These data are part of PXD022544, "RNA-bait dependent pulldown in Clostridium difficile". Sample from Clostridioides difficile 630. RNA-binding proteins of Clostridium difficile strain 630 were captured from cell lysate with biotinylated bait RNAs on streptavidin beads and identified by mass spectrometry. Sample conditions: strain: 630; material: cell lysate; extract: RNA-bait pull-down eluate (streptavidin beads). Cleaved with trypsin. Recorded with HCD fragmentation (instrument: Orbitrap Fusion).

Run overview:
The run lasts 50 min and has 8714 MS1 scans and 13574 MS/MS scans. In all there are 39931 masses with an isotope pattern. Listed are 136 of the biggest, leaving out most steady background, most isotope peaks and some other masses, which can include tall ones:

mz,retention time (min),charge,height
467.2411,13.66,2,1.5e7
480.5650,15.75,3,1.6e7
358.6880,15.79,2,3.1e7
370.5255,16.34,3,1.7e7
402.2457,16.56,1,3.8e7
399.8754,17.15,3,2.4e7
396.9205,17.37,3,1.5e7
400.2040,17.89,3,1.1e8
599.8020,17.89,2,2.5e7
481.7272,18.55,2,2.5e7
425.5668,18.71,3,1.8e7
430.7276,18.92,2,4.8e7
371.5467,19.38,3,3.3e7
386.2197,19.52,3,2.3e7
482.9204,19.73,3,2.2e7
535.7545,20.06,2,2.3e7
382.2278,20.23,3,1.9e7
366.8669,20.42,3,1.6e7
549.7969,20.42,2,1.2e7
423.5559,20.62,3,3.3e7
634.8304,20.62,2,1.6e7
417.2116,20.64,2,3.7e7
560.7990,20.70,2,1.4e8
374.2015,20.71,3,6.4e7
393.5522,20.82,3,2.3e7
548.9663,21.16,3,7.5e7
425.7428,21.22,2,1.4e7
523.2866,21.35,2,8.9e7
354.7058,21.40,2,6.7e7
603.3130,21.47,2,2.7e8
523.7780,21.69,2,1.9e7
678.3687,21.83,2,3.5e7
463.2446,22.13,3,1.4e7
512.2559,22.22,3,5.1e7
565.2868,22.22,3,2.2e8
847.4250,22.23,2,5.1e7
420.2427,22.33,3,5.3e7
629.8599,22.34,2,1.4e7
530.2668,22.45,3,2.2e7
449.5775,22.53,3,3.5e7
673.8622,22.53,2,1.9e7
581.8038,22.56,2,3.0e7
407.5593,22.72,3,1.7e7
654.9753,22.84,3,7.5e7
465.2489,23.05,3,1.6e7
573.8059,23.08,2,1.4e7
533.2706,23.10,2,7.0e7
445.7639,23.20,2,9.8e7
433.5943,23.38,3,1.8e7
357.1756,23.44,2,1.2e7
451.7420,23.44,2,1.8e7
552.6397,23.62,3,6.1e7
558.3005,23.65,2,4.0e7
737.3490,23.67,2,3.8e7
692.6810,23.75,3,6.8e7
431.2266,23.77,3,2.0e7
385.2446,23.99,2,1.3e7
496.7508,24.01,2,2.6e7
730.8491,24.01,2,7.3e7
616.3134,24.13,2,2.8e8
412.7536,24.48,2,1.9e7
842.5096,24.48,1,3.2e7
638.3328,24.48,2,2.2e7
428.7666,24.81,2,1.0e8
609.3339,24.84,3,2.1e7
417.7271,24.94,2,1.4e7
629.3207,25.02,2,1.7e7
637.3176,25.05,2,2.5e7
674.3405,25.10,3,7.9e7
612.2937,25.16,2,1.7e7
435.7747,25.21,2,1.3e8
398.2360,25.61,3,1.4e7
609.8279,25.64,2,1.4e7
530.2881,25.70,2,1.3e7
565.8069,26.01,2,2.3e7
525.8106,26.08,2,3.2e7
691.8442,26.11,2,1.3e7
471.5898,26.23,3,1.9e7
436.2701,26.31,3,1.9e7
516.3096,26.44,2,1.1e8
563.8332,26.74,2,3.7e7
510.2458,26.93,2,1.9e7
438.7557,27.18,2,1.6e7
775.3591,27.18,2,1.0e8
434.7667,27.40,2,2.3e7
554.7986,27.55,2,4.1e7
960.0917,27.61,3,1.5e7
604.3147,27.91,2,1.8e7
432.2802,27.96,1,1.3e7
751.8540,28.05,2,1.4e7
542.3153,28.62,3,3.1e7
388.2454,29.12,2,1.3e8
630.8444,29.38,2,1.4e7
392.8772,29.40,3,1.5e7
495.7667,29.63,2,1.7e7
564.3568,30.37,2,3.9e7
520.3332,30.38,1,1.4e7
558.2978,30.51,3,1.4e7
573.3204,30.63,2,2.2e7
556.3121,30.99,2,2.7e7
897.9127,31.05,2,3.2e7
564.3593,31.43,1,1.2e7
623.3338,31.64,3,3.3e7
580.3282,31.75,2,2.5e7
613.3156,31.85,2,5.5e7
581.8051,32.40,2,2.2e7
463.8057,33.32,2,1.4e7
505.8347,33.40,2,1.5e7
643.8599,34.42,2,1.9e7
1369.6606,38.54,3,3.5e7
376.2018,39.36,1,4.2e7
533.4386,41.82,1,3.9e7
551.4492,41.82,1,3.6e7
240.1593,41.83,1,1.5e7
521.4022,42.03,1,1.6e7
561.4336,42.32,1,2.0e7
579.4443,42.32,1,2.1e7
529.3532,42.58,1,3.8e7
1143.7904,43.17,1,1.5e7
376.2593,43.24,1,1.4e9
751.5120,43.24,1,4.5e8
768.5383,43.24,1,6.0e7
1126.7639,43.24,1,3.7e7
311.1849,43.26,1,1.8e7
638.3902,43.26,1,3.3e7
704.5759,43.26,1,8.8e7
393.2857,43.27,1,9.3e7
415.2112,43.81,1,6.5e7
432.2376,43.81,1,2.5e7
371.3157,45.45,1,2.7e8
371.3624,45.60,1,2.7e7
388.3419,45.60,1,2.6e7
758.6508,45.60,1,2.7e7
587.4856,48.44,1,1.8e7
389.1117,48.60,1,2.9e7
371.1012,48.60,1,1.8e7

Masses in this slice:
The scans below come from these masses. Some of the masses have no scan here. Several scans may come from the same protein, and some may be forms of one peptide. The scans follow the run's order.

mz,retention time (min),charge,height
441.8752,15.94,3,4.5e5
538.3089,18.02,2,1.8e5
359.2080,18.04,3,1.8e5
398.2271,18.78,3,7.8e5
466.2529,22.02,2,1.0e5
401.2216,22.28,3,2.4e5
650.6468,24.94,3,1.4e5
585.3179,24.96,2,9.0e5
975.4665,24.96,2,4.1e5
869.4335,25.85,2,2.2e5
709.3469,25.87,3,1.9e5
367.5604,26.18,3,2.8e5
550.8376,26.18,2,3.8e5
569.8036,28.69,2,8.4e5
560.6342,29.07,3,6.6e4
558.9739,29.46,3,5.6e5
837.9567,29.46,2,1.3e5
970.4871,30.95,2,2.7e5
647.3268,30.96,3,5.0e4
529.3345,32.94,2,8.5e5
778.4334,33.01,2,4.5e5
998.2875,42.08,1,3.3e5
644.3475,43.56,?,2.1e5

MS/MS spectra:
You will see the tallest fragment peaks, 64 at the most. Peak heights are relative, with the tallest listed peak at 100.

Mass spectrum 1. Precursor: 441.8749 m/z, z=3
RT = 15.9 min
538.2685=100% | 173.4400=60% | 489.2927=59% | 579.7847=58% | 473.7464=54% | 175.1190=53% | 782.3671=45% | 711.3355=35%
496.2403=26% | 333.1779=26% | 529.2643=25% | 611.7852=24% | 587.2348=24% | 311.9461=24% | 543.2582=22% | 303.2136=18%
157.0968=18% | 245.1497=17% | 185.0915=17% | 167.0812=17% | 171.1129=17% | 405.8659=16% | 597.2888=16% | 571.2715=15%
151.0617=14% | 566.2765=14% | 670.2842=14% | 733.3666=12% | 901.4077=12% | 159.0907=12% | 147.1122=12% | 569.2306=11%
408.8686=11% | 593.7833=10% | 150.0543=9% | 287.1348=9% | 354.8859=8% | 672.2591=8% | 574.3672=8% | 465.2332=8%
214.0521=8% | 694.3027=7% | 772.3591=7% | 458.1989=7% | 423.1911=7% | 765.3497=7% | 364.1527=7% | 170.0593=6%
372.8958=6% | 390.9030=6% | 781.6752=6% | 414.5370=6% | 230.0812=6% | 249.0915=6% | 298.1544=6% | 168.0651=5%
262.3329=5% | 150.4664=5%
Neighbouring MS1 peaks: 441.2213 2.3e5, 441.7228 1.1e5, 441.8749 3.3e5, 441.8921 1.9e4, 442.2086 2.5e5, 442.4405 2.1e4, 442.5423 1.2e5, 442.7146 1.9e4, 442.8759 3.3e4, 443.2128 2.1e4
ID: TM[Oxidation]EGREDWKR
Chance of being right: 0.99
Protein: Nitrilase (Carbon-nitrogen hydrolase) (CD630_28420, Q183S8)
Peak annotations:
159.0907: imm(W)
175.1190: y1
185.0915: b2-CH4SO
245.1497: y3 2+
249.0915: b2
303.2136: y2
458.1989: int GRED
465.2332: y7-NH3 2+
473.7464: y7 2+
489.2927: y3
529.2643: y8-H2O 2+
538.2685: y8 2+
579.7847: y9-CH4SO 2+
611.7852: y9 2+
733.3666: y5

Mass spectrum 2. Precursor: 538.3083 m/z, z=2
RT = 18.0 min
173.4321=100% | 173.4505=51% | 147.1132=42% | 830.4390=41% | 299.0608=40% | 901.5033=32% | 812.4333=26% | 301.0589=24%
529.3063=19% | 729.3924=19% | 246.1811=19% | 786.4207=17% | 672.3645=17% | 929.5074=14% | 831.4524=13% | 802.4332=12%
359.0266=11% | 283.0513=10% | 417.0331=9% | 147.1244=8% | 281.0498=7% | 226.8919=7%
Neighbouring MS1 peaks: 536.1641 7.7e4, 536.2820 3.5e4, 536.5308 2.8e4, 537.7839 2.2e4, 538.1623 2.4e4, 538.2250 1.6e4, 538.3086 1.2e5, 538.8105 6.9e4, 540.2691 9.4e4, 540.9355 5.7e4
ID: TREVSVGTVK
Chance of being right: 0.90
Protein: 4-hydroxy-3-methylbut-2-en-1-yl diphosphate synthase (flavodoxin) (ispG, Q185R7)
Peak annotations:
147.1132: y1
246.1811: y2
529.3063: precursor-H2O 2+
672.3645: b6
729.3924: b7
812.4333: b8-H2O
830.4390: b8
929.5074: b9

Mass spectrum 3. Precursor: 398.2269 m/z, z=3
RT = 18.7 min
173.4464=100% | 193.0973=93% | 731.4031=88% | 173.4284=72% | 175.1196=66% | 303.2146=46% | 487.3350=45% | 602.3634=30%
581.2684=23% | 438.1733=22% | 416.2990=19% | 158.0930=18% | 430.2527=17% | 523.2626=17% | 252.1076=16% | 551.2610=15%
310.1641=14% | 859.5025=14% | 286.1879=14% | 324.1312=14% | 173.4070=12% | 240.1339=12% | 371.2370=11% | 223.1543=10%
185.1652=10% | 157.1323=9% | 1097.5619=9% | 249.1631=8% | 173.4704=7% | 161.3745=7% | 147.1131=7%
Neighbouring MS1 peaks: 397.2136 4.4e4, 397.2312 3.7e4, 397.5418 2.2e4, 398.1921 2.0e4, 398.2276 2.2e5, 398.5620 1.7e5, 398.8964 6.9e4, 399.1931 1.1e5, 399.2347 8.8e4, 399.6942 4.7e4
ID: GYIKEDAIKR
Chance of being right: 0.99
Protein: Exopolyphosphatase (CD630_34910, Q180Z0)
Peak annotations:
158.0930: y1-NH3
175.1196: y1
193.0973: a2
286.1879: y2-NH3
303.2146: y2
416.2990: y3
430.2527: y7 2+
487.3350: y4
602.3634: y5
731.4031: y6
859.5025: y7

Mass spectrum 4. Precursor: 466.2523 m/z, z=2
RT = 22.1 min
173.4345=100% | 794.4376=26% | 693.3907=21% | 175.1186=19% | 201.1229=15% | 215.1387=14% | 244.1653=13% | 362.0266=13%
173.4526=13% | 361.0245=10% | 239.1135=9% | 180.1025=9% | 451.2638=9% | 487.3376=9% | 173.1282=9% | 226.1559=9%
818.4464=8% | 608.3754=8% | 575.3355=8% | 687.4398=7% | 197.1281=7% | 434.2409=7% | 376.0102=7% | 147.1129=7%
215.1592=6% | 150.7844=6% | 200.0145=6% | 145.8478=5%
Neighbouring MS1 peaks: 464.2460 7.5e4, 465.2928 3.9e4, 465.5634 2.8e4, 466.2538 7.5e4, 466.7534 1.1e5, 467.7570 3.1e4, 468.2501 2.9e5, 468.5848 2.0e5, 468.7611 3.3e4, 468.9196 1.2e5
ID: HTLEYLR
Chance of being right: 0.95
Protein: Asparagine--tRNA ligase (asnC, Q185B5)
Peak annotations:
175.1186: y1
239.1135: b2
434.2409: y3-NH3
451.2638: y3
693.3907: y5
794.4376: y6

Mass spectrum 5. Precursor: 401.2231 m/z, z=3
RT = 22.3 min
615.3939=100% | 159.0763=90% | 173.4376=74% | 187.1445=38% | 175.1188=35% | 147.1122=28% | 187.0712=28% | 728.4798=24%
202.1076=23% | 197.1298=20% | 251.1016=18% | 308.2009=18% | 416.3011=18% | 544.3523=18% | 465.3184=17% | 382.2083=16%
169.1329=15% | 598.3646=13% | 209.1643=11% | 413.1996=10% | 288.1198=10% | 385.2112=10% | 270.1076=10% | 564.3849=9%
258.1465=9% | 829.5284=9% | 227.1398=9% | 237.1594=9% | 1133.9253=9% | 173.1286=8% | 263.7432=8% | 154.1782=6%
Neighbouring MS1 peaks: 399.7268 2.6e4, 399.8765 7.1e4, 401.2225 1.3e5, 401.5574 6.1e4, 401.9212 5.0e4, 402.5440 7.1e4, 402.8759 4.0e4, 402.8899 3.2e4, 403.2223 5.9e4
ID: DADATIAQIKR
Chance of being right: 0.99
Protein: 4-hydroxy-3-methylbut-2-en-1-yl diphosphate synthase (flavodoxin) (ispG, Q185R7)
Peak annotations:
159.0763: a2
175.1188: y1
187.0712: b2
270.1076: int DAT-H2O
288.1198: int DAT
308.2009: y5 2+
416.3011: y3
544.3523: y4
598.3646: y5-NH3
615.3939: y5
728.4798: y6
829.5284: y7

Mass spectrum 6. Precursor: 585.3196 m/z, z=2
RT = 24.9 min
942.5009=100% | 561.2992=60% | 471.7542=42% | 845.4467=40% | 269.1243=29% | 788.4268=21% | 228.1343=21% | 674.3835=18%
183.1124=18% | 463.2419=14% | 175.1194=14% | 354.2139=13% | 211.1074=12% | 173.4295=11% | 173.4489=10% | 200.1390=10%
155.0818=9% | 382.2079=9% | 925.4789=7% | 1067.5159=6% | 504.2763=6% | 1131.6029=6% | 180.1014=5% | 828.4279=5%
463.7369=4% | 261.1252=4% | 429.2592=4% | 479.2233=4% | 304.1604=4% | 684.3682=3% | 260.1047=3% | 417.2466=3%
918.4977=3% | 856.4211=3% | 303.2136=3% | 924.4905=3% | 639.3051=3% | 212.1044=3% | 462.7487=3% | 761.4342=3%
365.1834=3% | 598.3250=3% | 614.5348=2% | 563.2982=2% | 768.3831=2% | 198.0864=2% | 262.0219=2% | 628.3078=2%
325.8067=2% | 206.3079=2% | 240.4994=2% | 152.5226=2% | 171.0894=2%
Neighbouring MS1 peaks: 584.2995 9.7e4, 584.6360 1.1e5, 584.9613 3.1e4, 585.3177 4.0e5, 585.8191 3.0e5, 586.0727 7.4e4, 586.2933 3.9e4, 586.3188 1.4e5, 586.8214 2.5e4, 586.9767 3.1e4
ID: INPGNIGSIER
Chance of being right: 0.99
Protein: 4-hydroxy-3-methylbut-2-en-1-yl diphosphate synthase (flavodoxin) (ispG, Q185R7)
Peak annotations:
155.0818: int PG
175.1194: y1
200.1390: a2
211.1074: b2-NH3
212.1044: int NP
228.1343: b2
269.1243: int NPG
304.1604: y2
354.2139: a4
365.1834: b4-NH3
382.2079: b4
417.2466: y3
462.7487: y9-H2O 2+
463.2419: y9-NH3 2+
471.7542: y9 2+
479.2233: b5-NH3
504.2763: y4
561.2992: y5
674.3835: y6
788.4268: y7
828.4279: y8-NH3
845.4467: y8
924.4905: y9-H2O
925.4789: y9-NH3
942.5009: y9

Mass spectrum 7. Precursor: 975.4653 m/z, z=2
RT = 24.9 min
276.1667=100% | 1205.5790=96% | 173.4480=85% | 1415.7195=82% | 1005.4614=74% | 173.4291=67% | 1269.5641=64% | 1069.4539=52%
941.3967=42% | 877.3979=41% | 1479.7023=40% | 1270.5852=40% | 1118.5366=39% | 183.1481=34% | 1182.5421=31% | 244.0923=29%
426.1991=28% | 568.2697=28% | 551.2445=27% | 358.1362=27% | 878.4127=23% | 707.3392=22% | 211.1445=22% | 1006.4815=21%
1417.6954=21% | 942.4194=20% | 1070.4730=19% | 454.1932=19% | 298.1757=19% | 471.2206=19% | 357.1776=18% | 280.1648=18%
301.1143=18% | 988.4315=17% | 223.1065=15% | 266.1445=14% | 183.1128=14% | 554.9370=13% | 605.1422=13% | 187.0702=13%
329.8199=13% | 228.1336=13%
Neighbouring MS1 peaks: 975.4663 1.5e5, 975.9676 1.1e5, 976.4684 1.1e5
ID: IGGENPISIQSM[Oxidation]TNTDTR
Chance of being right: 0.99
Protein: 4-hydroxy-3-methylbut-2-en-1-yl diphosphate synthase (flavodoxin) (ispG, Q185R7)
Peak annotations:
228.1336: b3
244.0923: int GGE
276.1667: y2
280.1648: int PIS-H2O
298.1757: int PIS
301.1143: int GEN
357.1776: b4
358.1362: int GGEN
454.1932: b5-NH3
471.2206: b5
551.2445: b6-NH3
568.2697: b6
707.3392: y6
877.3979: y8-CH4SO
941.3967: y8
1005.4614: y9-CH4SO
1069.4539: y9
1118.5366: y10-CH4SO
1182.5421: y10
1205.5790: y11-CH4SO
1269.5641: y11
1479.7023: y13

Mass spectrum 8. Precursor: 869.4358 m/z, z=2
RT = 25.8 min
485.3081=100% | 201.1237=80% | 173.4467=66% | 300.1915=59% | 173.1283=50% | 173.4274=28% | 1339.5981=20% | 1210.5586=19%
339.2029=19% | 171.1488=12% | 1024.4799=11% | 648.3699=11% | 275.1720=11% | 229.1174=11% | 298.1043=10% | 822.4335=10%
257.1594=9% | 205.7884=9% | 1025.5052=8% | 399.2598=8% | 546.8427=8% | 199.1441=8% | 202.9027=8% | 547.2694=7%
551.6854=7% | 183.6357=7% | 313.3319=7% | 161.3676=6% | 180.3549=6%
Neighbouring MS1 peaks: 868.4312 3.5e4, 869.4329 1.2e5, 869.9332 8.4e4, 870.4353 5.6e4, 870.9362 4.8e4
ID: SIVVEGESDSSYPLQK
Chance of being right: 0.90
Protein: Asparagine--tRNA ligase (asnC, Q185B5)
Peak annotations:
171.1488: int VV-CO
173.1283: a2
199.1441: int VV
201.1237: b2
229.1174: int VE
257.1594: y2-H2O
275.1720: y2
300.1915: b3
339.2029: int PLQ
399.2598: b4
485.3081: y4
648.3699: y5
822.4335: y7
1210.5586: y11
1339.5981: y12

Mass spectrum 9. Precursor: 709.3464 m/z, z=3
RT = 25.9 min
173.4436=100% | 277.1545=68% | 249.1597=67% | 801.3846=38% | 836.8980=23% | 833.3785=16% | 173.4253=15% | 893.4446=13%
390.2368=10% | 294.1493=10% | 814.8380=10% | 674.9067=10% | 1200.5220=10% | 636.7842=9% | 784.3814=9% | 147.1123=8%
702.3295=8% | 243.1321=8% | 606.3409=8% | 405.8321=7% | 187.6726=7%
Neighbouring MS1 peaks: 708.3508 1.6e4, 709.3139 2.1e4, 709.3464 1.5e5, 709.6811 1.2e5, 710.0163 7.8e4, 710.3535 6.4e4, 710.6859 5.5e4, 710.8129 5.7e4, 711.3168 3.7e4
ID: LYIAPTADSREEWQATM[Oxidation]K
Chance of being right: 0.90
Protein: Nitrilase (Carbon-nitrogen hydrolase) (CD630_28420, Q183S8)
Peak annotations:
147.1123: y1
249.1597: a2
277.1545: b2
294.1493: y2
390.2368: b3
801.3846: y14-CH4SO 2+
833.3785: y14 2+

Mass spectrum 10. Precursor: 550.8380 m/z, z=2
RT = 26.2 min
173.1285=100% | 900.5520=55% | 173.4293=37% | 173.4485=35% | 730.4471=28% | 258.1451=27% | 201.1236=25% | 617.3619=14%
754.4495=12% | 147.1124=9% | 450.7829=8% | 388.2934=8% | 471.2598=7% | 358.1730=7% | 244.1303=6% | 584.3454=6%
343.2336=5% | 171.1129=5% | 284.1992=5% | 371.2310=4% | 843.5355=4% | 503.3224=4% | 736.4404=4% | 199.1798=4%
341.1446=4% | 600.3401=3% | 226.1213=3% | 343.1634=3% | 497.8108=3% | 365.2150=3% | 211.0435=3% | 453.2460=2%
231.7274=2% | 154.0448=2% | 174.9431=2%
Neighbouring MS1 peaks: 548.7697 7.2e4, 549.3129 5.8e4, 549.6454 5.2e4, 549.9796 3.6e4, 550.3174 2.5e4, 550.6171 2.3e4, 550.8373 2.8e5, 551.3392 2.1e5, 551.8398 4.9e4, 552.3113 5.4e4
ID: SLGLLNDKIK
Chance of being right: 0.99
Protein: 4-hydroxy-3-methylbut-2-en-1-yl diphosphate synthase (flavodoxin) (ispG, Q185R7)
Peak annotations:
147.1124: y1
171.1129: int LG
173.1285: a2
201.1236: b2
244.1303: int DK
258.1451: b3
284.1992: int LGL
343.1634: int LND
343.2336: a4
358.1730: int NDK
371.2310: b4
388.2934: y3
450.7829: y8 2+
471.2598: int LNDK
503.3224: y4
600.3401: y5-NH3
617.3619: y5
730.4471: y6
843.5355: y7
900.5520: y8

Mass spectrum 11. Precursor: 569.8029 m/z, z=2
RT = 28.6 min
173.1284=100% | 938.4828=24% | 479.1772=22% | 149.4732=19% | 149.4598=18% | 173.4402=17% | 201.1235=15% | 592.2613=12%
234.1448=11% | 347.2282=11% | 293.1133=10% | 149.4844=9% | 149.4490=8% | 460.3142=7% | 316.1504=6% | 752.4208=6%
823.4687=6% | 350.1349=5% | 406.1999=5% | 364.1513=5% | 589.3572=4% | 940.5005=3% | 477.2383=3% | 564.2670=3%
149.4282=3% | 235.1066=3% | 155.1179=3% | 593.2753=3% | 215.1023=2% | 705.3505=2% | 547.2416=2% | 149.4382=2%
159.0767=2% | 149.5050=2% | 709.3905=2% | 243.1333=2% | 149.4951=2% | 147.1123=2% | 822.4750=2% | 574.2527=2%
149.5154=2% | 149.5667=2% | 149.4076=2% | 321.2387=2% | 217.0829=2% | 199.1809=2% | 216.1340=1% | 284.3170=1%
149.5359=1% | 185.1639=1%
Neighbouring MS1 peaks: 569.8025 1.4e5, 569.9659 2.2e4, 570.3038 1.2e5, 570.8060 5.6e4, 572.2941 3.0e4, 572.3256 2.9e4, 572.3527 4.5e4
ID: TVDAYELISK
Chance of being right: 0.99
Protein: 4-hydroxy-3-methylbut-2-en-1-yl diphosphate synthase (flavodoxin) (ispG, Q185R7)
Peak annotations:
147.1123: y1
173.1284: a2
201.1235: b2
215.1023: int VD
216.1340: y2-H2O
234.1448: y2
235.1066: int AY
243.1333: int EL
293.1133: int YE
316.1504: b3
347.2282: y3
350.1349: int DAY
364.1513: int AYE
406.1999: int YEL
460.3142: y4
477.2383: int AYEL
479.1772: int DAYE
589.3572: y5
752.4208: y6
823.4687: y7
938.4828: y8

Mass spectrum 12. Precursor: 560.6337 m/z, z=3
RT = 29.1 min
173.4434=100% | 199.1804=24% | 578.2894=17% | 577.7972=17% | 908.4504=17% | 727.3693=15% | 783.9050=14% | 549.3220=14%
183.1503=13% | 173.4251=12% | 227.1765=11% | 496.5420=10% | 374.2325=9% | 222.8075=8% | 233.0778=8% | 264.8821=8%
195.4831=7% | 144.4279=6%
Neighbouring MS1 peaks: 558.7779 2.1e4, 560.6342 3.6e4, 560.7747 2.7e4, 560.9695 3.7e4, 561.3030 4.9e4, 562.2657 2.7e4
ID: LLIADYRDGNFINR
Chance of being right: 0.90
Protein: Exopolyphosphatase (CD630_34910, Q180Z0)
Peak annotations:
199.1804: a2
227.1765: b2
549.3220: y4
577.7972: y9 2+
727.3693: y12 2+
783.9050: y13 2+

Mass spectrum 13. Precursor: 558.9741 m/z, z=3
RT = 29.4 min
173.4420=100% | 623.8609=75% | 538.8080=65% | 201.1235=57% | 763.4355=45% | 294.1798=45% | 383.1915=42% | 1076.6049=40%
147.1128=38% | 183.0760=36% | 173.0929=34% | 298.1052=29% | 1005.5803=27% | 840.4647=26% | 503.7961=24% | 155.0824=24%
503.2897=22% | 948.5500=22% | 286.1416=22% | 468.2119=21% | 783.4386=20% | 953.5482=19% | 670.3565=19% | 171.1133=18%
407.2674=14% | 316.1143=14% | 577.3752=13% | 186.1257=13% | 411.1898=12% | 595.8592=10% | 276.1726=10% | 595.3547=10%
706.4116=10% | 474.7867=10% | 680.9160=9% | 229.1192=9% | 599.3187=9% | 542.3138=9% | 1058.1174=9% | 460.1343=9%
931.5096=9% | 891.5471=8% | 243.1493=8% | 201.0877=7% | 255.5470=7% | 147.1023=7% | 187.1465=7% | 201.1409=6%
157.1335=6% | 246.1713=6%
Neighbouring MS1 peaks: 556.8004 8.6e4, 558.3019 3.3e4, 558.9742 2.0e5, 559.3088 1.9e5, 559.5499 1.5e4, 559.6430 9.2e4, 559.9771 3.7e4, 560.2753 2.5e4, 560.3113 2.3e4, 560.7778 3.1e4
ID: EADIGIAGGKGEGLLFK
Chance of being right: 0.99
Protein: 4-hydroxy-3-methylbut-2-en-1-yl diphosphate synthase (flavodoxin) (ispG, Q185R7)
Peak annotations:
147.1128: y1
171.1133: int IG
173.0929: a2
183.0760: b2-H2O
186.1257: int GK
201.0877: b2
201.1235: int DI-CO
229.1192: int DI
276.1726: y2-H2O
286.1416: int DIG
294.1798: y2
298.1052: b3-H2O
316.1143: b3
407.2674: y3
411.1898: b4-H2O
468.2119: b5-H2O
474.7867: y9 2+
503.2897: y10 2+
503.7961: y10 2+ 13C
538.8080: y11 2+
577.3752: y5
595.3547: y12 2+
595.8592: y12 2+ 13C
623.8609: y13 2+
706.4116: y6
763.4355: y7
891.5471: y8
931.5096: y9-NH3
948.5500: y9
1005.5803: y10
1076.6049: y11

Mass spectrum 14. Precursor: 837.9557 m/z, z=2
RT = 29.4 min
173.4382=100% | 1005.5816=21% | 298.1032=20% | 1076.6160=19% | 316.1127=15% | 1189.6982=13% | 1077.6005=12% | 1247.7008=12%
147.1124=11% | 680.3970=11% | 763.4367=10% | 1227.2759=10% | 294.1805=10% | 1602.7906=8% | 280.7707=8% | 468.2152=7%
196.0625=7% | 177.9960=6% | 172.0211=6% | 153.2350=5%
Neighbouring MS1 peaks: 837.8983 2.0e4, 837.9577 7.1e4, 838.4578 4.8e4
Same neutral mass as scan 13, in a different charge state and at about the same time. Shared peaks include that scan's b3, y1, y2, y7, y10 and y11.
ID: EADIGIAGGKGEGLLFK
Chance of being right: 0.90
Protein: 4-hydroxy-3-methylbut-2-en-1-yl diphosphate synthase (flavodoxin) (ispG, Q185R7)
Peak annotations:
147.1124: y1
294.1805: y2
298.1032: b3-H2O
316.1127: b3
468.2152: b5-H2O
680.3970: y14 2+
763.4367: y7
1005.5816: y10
1076.6160: y11
1189.6982: y12

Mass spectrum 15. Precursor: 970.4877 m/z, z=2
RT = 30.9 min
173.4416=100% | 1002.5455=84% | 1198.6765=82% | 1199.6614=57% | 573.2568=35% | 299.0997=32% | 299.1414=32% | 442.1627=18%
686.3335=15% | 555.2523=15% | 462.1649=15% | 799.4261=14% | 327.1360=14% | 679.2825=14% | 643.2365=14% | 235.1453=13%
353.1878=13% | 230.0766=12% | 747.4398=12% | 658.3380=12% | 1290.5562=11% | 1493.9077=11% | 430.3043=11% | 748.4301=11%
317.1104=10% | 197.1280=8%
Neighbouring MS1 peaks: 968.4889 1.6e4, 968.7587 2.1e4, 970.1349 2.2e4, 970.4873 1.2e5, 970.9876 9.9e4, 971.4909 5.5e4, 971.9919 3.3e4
ID: YYDNSVPVPSATTDLLGK
Chance of being right: 0.90
Protein: Nitrilase (Carbon-nitrogen hydrolase) (CD630_28420, Q183S8)
Peak annotations:
299.0997: int DNS-H2O
299.1414: a2
317.1104: int DNS
327.1360: b2
430.3043: y4
442.1627: b3
573.2568: int PSATTD
643.2365: b5
1002.5455: y10
1198.6765: y12

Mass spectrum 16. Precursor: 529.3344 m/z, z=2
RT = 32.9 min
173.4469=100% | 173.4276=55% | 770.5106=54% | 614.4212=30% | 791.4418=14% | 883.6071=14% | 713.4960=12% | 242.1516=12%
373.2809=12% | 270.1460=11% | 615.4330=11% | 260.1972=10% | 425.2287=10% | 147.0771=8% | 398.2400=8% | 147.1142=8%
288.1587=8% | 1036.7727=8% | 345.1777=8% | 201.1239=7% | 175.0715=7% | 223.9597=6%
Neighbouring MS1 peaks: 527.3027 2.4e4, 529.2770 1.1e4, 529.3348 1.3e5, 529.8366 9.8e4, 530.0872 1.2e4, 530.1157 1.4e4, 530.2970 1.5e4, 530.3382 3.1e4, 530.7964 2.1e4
ID: SSIGVGALLLK
Chance of being right: 0.99
Protein: 4-hydroxy-3-methylbut-2-en-1-yl diphosphate synthase (flavodoxin) (ispG, Q185R7)
Peak annotations:
147.0771: a2
147.1142: y1
175.0715: b2
201.1239: int SI
242.1516: int GAL
260.1972: y2
270.1460: b3-H2O
288.1587: b3
345.1777: b4
373.2809: y3
614.4212: y6
713.4960: y7
770.5106: y8
883.6071: y9

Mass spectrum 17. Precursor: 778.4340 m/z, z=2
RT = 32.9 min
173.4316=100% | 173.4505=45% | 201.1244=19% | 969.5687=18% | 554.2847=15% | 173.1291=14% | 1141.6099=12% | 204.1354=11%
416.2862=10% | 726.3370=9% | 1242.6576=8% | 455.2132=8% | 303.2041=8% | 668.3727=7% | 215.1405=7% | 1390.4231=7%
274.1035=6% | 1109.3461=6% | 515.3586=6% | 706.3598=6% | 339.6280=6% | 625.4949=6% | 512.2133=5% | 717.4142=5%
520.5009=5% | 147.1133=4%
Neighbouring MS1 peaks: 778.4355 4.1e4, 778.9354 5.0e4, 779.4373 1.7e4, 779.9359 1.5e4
ID: ISLTGDPVEEVIVGK
Chance of being right: 0.99
Protein: 4-hydroxy-3-methylbut-2-en-1-yl diphosphate synthase (flavodoxin) (ispG, Q185R7)
Peak annotations:
147.1133: y1
173.1291: a2
201.1244: b2
204.1354: y2
274.1035: int TGD
303.2041: y3
416.2862: y4
455.2132: int PVEE
515.3586: y5
554.2847: int PVEEV
969.5687: y9
1141.6099: y11
1242.6576: y12

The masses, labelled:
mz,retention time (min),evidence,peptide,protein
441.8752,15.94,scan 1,TM[Oxidation]EGREDWKR,Nitrilase (Carbon-nitrogen hydrolase) (Q183S8)
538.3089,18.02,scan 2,TREVSVGTVK,ispG
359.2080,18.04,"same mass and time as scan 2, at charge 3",TREVSVGTVK,ispG
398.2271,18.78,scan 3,GYIKEDAIKR,Exopolyphosphatase (Q180Z0)
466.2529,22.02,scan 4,HTLEYLR,asnC
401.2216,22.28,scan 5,DADATIAQIKR,ispG
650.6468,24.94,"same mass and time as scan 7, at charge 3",IGGENPISIQSM[Oxidation]TNTDTR,ispG
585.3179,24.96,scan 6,INPGNIGSIER,ispG
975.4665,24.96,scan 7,IGGENPISIQSM[Oxidation]TNTDTR,ispG
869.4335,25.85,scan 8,SIVVEGESDSSYPLQK,asnC
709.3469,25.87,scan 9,LYIAPTADSREEWQATM[Oxidation]K,Nitrilase (Carbon-nitrogen hydrolase) (Q183S8)
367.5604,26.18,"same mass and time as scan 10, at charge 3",SLGLLNDKIK,ispG
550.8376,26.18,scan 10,SLGLLNDKIK,ispG
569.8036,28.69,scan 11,TVDAYELISK,ispG
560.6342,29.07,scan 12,LLIADYRDGNFINR,Exopolyphosphatase (Q180Z0)
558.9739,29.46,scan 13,EADIGIAGGKGEGLLFK,ispG
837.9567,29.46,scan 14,EADIGIAGGKGEGLLFK,ispG
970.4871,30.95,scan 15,YYDNSVPVPSATTDLLGK,Nitrilase (Carbon-nitrogen hydrolase) (Q183S8)
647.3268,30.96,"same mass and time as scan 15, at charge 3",YYDNSVPVPSATTDLLGK,Nitrilase (Carbon-nitrogen hydrolase) (Q183S8)
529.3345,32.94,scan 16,SSIGVGALLLK,ispG
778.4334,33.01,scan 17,ISLTGDPVEEVIVGK,ispG
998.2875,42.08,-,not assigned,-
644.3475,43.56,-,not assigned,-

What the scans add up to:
- Scans 1, 9 and 15: 3 peptides of Nitrilase (Carbon-nitrogen hydrolase) (CD630_28420, Q183S8). These scans cover residues 68-95 and 192-209 of its 308 residues.
- Scans 2, 5, 6, 7, 10, 11, 13, 14, 16 and 17: 9 peptides of 4-hydroxy-3-methylbut-2-en-1-yl diphosphate synthase (flavodoxin) (ispG, Q185R7). These scans cover residues 8-46, 103-113, 184-193, 216-226, 234-248, 253-262 and 311-327 of its 351 residues.
- Scans 3 and 12: 2 peptides of Exopolyphosphatase (CD630_34910, Q180Z0). These scans cover residues 15-28 and 45-54 of its 306 residues.
- Scans 4 and 8: 2 peptides of Asparagine--tRNA ligase (asnC, Q185B5). These scans cover residues 97-112 and 115-121 of its 465 residues.